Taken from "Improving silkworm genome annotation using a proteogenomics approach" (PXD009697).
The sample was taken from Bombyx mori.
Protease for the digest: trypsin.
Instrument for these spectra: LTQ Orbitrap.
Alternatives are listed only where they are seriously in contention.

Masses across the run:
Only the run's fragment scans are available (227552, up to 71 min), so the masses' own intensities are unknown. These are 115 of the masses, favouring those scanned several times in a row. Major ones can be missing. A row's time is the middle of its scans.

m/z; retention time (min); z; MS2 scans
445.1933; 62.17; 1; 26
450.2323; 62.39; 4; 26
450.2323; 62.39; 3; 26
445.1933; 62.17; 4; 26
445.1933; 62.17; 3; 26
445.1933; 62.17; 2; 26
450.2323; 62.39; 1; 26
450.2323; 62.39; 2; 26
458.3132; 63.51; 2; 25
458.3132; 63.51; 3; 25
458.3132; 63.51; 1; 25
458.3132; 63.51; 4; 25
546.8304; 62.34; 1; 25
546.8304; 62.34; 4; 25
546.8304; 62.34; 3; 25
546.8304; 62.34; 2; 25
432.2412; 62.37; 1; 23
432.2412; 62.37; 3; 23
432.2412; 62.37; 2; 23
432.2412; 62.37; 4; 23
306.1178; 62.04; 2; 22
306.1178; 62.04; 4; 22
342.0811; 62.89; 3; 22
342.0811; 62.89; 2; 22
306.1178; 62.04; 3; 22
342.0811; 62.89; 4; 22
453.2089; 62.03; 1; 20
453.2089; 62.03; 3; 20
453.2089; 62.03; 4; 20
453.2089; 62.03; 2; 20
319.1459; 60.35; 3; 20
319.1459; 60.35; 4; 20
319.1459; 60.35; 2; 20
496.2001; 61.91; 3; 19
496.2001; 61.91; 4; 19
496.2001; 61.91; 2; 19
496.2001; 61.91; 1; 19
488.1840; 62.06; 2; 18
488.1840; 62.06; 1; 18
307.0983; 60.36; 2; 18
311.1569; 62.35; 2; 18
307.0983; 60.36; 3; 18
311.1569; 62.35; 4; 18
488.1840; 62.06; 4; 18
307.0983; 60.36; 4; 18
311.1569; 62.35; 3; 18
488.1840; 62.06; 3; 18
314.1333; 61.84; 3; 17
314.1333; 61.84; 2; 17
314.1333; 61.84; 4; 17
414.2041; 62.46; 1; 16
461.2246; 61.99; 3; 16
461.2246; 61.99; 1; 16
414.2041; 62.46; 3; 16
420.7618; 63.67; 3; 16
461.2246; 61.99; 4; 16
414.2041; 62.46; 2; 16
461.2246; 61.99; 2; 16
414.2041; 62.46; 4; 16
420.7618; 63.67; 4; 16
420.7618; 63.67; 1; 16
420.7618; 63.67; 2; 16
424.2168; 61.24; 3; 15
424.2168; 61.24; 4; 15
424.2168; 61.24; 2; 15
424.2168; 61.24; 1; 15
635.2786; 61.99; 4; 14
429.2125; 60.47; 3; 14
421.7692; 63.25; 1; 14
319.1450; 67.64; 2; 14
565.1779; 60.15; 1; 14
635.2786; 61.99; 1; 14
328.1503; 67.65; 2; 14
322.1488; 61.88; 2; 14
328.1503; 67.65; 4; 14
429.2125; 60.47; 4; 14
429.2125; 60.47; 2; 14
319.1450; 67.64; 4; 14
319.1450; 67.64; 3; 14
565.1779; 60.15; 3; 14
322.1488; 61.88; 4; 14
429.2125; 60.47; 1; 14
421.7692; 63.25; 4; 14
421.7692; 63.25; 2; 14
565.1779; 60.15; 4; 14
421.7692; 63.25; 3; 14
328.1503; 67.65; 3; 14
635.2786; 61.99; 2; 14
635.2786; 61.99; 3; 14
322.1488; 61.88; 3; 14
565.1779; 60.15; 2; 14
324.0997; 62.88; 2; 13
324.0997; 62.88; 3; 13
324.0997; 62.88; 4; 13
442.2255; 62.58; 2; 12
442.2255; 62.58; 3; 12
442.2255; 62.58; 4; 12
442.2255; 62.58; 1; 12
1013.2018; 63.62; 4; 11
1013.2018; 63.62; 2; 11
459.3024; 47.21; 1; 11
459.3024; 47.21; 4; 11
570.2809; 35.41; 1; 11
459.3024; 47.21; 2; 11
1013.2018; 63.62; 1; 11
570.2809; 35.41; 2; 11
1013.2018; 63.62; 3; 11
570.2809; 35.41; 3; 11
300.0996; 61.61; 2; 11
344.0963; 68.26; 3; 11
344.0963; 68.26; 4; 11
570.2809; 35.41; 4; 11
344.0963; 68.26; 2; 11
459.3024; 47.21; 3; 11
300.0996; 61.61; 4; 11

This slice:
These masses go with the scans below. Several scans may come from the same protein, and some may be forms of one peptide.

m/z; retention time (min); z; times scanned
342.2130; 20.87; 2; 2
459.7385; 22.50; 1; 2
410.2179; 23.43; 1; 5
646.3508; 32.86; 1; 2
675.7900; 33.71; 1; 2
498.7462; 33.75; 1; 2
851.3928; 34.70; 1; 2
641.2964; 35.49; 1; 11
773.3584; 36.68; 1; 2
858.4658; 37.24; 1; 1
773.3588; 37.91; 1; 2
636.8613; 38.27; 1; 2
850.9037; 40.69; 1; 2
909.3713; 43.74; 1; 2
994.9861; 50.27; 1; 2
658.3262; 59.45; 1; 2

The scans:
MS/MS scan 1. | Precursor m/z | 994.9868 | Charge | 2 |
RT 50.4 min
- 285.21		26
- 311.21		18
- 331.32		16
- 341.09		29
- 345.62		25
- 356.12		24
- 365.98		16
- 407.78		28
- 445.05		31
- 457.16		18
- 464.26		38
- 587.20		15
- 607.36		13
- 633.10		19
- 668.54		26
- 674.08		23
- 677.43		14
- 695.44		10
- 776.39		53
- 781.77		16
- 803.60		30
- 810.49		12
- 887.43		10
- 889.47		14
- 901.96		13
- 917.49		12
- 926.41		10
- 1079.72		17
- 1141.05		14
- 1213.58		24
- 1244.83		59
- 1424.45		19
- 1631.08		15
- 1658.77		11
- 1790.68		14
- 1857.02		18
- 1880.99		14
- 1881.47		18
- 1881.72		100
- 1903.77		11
Labelled peaks:
y(8): 776.39
y(9): 889.47
b(10): 1213.58
b(15): 1658.77
Sequence: YEVYAM(ox)DVLISTGEAVGR, probability 50%

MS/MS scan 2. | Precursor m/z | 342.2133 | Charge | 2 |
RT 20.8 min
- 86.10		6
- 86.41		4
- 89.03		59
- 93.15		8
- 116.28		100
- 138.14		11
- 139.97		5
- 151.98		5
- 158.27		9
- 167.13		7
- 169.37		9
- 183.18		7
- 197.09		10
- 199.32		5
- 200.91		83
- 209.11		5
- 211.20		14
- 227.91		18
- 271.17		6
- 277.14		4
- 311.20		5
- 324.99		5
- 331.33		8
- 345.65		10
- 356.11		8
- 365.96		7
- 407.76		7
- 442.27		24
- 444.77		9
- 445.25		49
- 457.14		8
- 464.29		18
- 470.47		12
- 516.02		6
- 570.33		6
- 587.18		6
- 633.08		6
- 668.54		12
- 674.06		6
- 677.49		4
Labelled peaks:
Imm-L/I: 86.10
y(5)^2+: 271.17
y(4): 442.27
Sequence: AAVPLGR, probability 50%

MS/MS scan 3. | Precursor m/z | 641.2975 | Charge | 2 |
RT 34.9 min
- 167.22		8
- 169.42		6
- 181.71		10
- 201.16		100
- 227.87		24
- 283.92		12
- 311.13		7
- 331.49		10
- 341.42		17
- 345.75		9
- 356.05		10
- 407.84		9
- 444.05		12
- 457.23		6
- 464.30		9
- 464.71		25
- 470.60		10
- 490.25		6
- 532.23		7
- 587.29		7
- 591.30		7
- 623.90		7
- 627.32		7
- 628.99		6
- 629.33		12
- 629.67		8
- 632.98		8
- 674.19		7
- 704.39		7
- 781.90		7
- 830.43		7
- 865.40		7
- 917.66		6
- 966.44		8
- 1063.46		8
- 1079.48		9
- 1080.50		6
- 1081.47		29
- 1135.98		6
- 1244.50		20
Labelled peaks:
y(4): 490.25
y(9)-H2O^2+: 532.23
y(5): 591.30
y(6): 704.39
y(7): 865.40
y(8): 966.44
y(9)-H2O: 1063.46
y(9): 1081.47
Sequence: SLDTC[+58.0055]LTQ[+0.9840]VDK, probability 85%

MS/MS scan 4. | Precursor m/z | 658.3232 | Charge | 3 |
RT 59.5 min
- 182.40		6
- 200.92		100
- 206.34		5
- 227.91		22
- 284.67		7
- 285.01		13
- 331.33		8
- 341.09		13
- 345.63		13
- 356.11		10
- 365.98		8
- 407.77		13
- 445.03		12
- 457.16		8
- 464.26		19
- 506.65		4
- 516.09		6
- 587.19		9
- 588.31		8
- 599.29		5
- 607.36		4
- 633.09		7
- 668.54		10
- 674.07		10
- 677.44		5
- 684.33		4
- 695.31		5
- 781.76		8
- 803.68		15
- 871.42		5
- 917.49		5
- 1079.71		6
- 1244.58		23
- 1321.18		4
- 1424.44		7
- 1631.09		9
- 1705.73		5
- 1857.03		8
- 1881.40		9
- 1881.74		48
Labelled peaks:
y(6): 588.31
Sequence: YEVYAMDVLISTGEAVGR, probability 60%

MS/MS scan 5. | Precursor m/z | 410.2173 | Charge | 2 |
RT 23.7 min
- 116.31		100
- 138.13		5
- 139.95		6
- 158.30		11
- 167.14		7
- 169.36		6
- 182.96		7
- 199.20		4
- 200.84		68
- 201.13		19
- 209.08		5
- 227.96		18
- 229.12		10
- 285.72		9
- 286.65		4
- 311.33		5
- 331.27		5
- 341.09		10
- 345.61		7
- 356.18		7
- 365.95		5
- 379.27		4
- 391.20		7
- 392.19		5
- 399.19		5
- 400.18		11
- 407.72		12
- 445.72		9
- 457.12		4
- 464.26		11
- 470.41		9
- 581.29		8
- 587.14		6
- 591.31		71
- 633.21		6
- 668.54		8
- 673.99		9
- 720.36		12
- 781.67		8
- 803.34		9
Labelled peaks: nothing assigned
Sequence: not identified

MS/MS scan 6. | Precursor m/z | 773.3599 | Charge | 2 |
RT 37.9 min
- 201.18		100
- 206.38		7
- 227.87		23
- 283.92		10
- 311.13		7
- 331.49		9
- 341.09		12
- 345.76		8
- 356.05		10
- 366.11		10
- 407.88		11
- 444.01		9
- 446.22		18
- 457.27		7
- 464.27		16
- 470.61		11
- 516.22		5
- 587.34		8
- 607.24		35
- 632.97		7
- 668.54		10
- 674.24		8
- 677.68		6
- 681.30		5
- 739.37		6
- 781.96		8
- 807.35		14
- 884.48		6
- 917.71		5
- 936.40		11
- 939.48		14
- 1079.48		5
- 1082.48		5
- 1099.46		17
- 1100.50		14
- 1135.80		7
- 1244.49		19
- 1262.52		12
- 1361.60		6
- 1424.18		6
Labelled peaks:
y(4): 446.22
y(5): 607.24
y(11)^2+: 681.30
b(6): 739.37
y(7): 807.35
y(8): 936.40
b(8): 939.48
b(9)-H2O: 1082.48
y(9): 1099.46
b(9): 1100.50
y(10): 1262.52
y(11): 1361.60
Sequence: IAVYYESLC[+58.0055]PDSK, probability 90%

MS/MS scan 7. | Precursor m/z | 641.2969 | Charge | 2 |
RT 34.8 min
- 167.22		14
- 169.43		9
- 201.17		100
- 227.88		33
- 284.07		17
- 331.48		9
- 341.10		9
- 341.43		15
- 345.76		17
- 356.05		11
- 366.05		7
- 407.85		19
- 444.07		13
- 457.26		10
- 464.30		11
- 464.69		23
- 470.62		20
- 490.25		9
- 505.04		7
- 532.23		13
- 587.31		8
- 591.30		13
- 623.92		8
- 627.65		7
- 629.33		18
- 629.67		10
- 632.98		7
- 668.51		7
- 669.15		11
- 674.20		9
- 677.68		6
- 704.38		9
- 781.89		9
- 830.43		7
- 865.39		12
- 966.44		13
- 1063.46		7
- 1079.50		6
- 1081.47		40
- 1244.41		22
The same precursor as scan 3 and at about the same time. Shared peaks include scan 3's y(4), y(5), y(6), y(7), y(8) and y(9).
Labelled peaks:
y(4): 490.25
y(9)-H2O^2+: 532.23
y(5): 591.30
y(6): 704.38
y(7): 865.39
y(8): 966.44
y(9)-H2O: 1063.46
y(9): 1081.47
Sequence: SLDTC[+58.0055]LTQ[+0.9840]VDK, probability 85%

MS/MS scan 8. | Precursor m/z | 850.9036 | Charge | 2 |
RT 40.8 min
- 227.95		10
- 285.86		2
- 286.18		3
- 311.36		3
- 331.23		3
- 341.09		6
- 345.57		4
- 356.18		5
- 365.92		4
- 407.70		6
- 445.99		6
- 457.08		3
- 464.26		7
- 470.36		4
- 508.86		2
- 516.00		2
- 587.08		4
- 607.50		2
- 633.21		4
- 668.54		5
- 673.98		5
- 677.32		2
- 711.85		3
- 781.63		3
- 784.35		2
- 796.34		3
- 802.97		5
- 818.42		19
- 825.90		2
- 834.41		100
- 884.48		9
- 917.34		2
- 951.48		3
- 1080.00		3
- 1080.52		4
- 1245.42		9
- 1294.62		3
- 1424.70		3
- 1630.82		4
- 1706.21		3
Labelled peaks: nothing assigned
Sequence: none found

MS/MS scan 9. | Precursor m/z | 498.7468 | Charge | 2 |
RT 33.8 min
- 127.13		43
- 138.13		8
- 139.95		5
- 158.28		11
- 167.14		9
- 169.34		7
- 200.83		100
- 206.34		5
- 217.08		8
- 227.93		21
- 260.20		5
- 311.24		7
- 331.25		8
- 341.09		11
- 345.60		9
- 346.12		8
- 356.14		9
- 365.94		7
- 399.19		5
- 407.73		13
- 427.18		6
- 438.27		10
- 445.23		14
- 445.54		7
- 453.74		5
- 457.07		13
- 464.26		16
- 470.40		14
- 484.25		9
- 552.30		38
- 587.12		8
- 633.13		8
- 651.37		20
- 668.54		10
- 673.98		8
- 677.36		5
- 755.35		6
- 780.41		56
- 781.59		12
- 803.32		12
Labelled peaks:
b(2): 217.08
y(2): 260.20
b(3): 346.12
b(4)-H2O: 427.18
y(4): 552.30
y(5): 651.37
y(6): 780.41
Sequence: TDEVYQ(deam)LK, probability 95%

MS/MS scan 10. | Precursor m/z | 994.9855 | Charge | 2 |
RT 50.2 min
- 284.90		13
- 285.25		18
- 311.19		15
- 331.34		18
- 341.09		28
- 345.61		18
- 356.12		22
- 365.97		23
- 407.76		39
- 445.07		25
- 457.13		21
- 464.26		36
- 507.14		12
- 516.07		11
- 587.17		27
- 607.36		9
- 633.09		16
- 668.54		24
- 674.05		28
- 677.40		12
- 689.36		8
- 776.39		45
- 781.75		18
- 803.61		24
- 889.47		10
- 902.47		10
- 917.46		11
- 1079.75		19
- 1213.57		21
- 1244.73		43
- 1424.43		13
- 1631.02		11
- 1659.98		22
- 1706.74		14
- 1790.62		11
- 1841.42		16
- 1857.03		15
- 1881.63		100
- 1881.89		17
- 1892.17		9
Labelled peaks:
y(7): 689.36
y(8): 776.39
y(9): 889.47
b(10): 1213.57
Sequence: YEVYAM(ox)DVLISTGEAVGR, probability 60%

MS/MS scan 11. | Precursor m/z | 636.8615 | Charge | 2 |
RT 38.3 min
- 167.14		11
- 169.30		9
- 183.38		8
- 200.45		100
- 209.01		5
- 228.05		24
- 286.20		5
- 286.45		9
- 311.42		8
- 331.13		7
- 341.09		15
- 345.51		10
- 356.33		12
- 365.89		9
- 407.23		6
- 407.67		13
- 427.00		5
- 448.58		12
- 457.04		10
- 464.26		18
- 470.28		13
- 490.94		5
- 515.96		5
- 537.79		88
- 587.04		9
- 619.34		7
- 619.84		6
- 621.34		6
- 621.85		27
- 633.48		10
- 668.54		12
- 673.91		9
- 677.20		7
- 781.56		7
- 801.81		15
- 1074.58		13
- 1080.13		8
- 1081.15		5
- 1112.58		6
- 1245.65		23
Labelled peaks:
y(3): 407.23
y(10)^2+: 537.79
y(10): 1074.58
Sequence: VVPIVETGAPYK, probability 60%

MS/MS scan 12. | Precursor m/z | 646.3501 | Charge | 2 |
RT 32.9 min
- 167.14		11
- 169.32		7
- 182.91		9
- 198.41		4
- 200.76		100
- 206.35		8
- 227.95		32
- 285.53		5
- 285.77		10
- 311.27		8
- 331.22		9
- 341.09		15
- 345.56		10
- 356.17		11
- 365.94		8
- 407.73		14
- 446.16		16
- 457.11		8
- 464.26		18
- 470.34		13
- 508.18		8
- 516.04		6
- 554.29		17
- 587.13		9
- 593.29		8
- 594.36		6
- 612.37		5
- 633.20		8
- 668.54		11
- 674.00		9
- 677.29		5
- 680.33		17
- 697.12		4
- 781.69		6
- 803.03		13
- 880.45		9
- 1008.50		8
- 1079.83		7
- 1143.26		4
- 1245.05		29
Labelled peaks:
y(11)^2+: 554.29
y(5): 593.29
b(7)-H2O: 594.36
b(7): 612.37
y(6): 680.33
y(8): 880.45
y(10): 1008.50
Sequence: AIVGASLSDIM(ox)AK, probability 75%

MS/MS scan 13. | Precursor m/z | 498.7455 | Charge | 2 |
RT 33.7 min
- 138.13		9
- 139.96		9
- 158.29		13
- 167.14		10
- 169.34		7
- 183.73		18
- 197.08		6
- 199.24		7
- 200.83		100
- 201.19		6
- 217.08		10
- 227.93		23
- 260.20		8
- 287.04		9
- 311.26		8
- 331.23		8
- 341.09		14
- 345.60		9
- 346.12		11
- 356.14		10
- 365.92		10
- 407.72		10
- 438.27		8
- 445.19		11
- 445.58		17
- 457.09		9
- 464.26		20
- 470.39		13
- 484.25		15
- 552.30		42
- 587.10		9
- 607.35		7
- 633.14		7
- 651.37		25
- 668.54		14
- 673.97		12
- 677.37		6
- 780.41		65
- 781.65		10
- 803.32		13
The same precursor as scan 9 and at about the same time. Shared peaks include that scan's b(2), b(3), y(2), y(4), y(5) and y(6).
Labelled peaks:
b(2): 217.08
y(2): 260.20
b(3): 346.12
b(4): 445.19
y(4): 552.30
y(5): 651.37
y(6): 780.41
Sequence: TDEVYQ(deam)LK, probability 95%

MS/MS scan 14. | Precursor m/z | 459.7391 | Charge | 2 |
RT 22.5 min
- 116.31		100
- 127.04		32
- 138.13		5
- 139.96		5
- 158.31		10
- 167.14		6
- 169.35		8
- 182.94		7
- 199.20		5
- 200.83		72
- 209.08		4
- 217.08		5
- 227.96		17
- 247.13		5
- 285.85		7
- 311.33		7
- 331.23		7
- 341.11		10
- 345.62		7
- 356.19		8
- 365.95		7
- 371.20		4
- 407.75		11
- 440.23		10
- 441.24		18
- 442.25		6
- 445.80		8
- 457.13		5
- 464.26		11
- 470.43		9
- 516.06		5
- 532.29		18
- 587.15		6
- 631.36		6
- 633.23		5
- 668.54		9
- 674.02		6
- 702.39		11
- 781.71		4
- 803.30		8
Labelled peaks:
b(2): 217.08
y(4): 532.29
y(5): 631.36
y(6): 702.39
Sequence: TDAVM(ox)RPL, probability 70%

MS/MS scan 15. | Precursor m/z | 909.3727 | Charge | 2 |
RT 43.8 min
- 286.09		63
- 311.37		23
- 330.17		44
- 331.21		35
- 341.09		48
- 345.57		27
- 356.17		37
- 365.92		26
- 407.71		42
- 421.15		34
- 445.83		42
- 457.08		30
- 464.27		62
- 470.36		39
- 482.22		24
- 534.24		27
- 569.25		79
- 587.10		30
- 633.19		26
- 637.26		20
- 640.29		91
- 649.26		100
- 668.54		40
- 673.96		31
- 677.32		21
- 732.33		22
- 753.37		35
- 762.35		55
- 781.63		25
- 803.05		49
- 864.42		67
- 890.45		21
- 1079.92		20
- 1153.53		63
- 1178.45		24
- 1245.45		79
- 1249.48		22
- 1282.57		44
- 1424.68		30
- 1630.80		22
Labelled peaks:
y(4): 482.22
y(5): 569.25
y(6): 640.29
y(7): 753.37
y(11): 1153.53
b(11): 1178.45
b(12): 1249.48
y(12): 1282.57
Sequence: C[+58.0055]ASSEQ[+0.9840]GDN[+0.9840]LLASYGDK, probability 90%

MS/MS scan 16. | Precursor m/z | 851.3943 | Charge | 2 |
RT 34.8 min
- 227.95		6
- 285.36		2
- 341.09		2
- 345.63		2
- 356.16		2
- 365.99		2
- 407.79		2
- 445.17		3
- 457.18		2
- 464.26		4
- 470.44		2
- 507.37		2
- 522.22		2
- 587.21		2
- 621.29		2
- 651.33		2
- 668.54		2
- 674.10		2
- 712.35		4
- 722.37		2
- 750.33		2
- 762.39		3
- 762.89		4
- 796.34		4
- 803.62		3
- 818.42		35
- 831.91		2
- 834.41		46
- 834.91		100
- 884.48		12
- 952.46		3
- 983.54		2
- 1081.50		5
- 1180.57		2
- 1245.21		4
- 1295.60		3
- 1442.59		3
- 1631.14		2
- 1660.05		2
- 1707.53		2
Labelled peaks:
b(4): 522.22
b(5): 621.29
y(5): 651.33
y(12)^2+: 712.35
y(6): 722.37
b(6): 750.33
y(8): 952.46
y(9): 1081.50
y(10): 1180.57
y(11): 1295.60
b(12): 1442.59
Sequence: YDKDVETQ(deam)AFEN(deam)LK, probability 90%

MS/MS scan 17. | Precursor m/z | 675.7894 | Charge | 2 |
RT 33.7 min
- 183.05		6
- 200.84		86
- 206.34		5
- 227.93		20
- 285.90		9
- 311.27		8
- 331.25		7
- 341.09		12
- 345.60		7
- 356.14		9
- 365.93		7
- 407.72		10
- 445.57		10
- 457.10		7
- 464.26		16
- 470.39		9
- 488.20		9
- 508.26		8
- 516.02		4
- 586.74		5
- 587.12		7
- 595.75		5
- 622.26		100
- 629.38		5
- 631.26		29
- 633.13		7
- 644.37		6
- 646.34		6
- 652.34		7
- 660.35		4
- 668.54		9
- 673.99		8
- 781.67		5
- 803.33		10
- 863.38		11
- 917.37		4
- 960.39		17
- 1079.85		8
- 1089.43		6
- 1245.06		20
Labelled peaks:
b(5): 488.20
y(8): 863.38
b(9): 960.39
b(10): 1089.43
Sequence: TGAEEPM(ox)EVETAA, probability 90%

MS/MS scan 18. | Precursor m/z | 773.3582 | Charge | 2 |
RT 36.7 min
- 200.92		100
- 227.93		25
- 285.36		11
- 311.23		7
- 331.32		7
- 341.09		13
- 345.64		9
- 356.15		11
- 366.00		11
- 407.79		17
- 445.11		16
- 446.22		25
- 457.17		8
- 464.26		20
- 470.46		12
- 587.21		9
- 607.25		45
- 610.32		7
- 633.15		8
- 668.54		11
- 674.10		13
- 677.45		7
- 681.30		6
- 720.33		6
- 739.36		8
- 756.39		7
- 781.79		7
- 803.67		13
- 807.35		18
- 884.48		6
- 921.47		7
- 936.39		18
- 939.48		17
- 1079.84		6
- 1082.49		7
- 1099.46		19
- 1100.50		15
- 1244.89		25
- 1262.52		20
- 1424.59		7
The same precursor as scan 6. The peaks in common include that scan's b(8), b(9), y(4), y(7), y(8), y(9), y(10) and y(11)^2+.
Labelled peaks:
y(4): 446.22
b(5): 610.32
y(11)^2+: 681.30
y(6): 720.33
b(6): 739.36
y(7): 807.35
b(8)-H2O: 921.47
y(8): 936.39
b(8): 939.48
b(9)-H2O: 1082.49
y(9): 1099.46
b(9): 1100.50
y(10): 1262.52
Sequence: IAVYYESLC[+58.0055]PDSK, probability 90%

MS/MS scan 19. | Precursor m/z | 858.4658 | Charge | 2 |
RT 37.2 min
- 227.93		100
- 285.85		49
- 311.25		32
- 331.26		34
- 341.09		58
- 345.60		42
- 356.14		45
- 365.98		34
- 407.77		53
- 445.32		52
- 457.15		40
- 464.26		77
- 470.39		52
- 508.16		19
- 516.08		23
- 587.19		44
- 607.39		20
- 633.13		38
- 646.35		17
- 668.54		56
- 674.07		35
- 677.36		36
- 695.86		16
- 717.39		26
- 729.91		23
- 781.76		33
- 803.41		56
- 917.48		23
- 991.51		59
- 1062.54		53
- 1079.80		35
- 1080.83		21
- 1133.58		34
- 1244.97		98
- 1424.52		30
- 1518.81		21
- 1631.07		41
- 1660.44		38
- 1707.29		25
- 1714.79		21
Labelled peaks:
y(6): 646.35
y(7): 717.39
y(14)^2+: 729.91
y(9): 991.51
y(10): 1062.54
y(11): 1133.58
Sequence: AADVLLAAHHASEAALR, probability 90%

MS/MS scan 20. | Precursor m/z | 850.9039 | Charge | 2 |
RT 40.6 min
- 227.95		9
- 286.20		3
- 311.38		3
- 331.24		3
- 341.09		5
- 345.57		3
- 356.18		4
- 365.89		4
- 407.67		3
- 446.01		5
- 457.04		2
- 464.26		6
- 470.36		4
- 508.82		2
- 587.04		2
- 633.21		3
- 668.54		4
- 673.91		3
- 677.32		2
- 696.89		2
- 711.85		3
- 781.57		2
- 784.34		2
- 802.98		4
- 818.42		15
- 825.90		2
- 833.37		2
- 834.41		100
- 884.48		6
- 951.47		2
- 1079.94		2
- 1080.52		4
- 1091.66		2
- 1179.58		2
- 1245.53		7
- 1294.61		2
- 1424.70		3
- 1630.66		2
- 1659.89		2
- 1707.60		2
Labelled peaks:
y(12)^2+: 711.85
b(7)-H2O: 833.37
y(8): 951.47
y(9): 1080.52
y(10): 1179.58
y(11): 1294.61
Sequence: YDKDVETQ(deam)AFENLK, probability 45%; or YDKDVETQAFEN(deam)LK, probability 5%

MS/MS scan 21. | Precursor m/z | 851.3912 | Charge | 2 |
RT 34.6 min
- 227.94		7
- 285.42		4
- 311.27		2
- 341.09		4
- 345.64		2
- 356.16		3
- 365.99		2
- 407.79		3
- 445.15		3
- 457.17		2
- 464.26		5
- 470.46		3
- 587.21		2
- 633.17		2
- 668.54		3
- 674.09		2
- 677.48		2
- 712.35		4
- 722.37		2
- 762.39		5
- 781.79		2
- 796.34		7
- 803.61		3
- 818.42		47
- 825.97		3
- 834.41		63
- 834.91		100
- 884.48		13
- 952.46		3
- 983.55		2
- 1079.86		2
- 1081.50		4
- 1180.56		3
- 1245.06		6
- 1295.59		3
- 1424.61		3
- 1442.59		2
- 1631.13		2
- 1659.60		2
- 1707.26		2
The same precursor as scan 16 and at about the same time. The peaks in common include scan 16's b(12), y(6), y(8), y(9), y(10), y(11) and y(12)^2+.
Labelled peaks:
y(12)^2+: 712.35
y(6): 722.37
y(8): 952.46
y(9): 1081.50
y(10): 1180.56
y(11): 1295.59
b(12): 1442.59
Sequence: YDKDVETQ(deam)AFEN(deam)LK, probability 85%

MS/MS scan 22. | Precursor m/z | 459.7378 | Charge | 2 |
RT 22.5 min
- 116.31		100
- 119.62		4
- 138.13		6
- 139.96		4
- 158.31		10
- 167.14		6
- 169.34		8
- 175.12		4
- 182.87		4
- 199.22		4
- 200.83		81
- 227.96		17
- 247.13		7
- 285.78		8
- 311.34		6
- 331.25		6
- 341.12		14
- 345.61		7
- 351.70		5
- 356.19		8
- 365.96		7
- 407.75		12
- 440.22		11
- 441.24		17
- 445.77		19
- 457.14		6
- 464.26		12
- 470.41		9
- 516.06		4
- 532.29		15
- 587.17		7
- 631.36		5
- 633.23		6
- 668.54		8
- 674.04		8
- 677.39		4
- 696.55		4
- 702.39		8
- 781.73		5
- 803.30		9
Labelled peaks:
y(6)^2+: 351.70
y(4): 532.29
y(5): 631.36
y(6): 702.39
Sequence: TDAVM(ox)RPL, probability 65%

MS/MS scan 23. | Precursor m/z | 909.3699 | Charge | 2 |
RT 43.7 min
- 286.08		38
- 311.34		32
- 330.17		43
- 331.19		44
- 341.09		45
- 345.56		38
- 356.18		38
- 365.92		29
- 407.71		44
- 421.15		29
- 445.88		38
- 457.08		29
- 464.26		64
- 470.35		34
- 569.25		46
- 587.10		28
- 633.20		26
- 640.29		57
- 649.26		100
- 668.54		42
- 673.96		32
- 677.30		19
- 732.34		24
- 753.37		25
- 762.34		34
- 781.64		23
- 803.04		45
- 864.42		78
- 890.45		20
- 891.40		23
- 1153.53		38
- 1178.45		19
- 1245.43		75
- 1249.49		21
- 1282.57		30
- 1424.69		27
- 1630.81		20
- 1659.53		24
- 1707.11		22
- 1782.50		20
Same precursor as scan 15 and at about the same time. Shared peaks include that scan's b(11), b(12), y(5), y(6), y(7), y(11) and y(12).
Labelled peaks:
y(5): 569.25
y(6): 640.29
y(7): 753.37
y(11): 1153.53
b(11): 1178.45
b(12): 1249.49
y(12): 1282.57
Sequence: C[+58.0055]ASSEQ[+0.9840]GDN[+0.9840]LLASYGDK, probability 90%

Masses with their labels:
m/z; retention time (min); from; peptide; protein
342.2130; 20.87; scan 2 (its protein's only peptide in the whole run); AAVPLGR (uncertain); Reticulon-like protein (A0A8R2M013), if the peptide is right (rests on one peptide)
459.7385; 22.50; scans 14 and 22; TDAVM(ox)RPL (uncertain); Lysosomal thiol reductase IP30 (A0A8R2M6I4), if the peptide is right
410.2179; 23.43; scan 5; no label; -
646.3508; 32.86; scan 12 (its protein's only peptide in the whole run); AIVGASLSDIM(ox)AK (uncertain); RpL24, if the peptide is right (rests on one peptide)
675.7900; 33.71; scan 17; TGAEEPM(ox)EVETAA; Peptidase M24 domain-containing protein (A0A8R2AWE7)
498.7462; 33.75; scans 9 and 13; TDEVYQ(deam)LK; Peptidase M24 domain-containing protein (A0A8R2AWE7)
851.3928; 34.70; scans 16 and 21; YDKDVETQ(deam)AFEN(deam)LK; Lysosomal thiol reductase IP30 (A0A8R2M6I4)
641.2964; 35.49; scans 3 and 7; SLDTC[+58.0055]LTQ[+0.9840]VDK; Lysosomal thiol reductase IP30 (A0A8R2M6I4)
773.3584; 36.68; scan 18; IAVYYESLC[+58.0055]PDSK; Lysosomal thiol reductase IP30 (A0A8R2M6I4)
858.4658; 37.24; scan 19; AADVLLAAHHASEAALR; Peptidase M24 domain-containing protein (A0A8R2AWE7)
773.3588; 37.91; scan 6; IAVYYESLC[+58.0055]PDSK; Lysosomal thiol reductase IP30 (A0A8R2M6I4)
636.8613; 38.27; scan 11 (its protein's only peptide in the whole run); VVPIVETGAPYK (uncertain); SHSP domain-containing protein (A0A8R2LV58), if the peptide is right (rests on one peptide)
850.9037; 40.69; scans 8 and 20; YDKDVETQ(deam)AFENLK (only a guess); Lysosomal thiol reductase IP30 (A0A8R2M6I4), if the peptide is right
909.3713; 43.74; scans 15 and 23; C[+58.0055]ASSEQ[+0.9840]GDN[+0.9840]LLASYGDK; Lysosomal thiol reductase IP30 (A0A8R2M6I4)
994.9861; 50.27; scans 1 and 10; YEVYAM(ox)DVLISTGEAVGR (uncertain); Peptidase M24 domain-containing protein (A0A8R2AWE7), if the peptide is right
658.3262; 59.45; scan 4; YEVYAMDVLISTGEAVGR (uncertain); Peptidase M24 domain-containing protein (A0A8R2AWE7), if the peptide is right

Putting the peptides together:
- Scans 3, 6, 7, 15, 16, 18, 21 and 23: 4 peptides of Lysosomal thiol reductase IP30 (692888, A0A8R2M6I4). These scans cover residues 45-57, 141-151, 161-177 and 197-210 of its 225 residues. Scans 14, 20 and 22 may belong here too.
- Scans 9, 13, 17 and 19: 3 peptides of Peptidase M24 domain-containing protein (101746307, A0A8R2AWE7). These scans cover residues 135-151, 246-253 and 367-379 of its 379 residues. Scans 1, 4 and 10 may belong here too.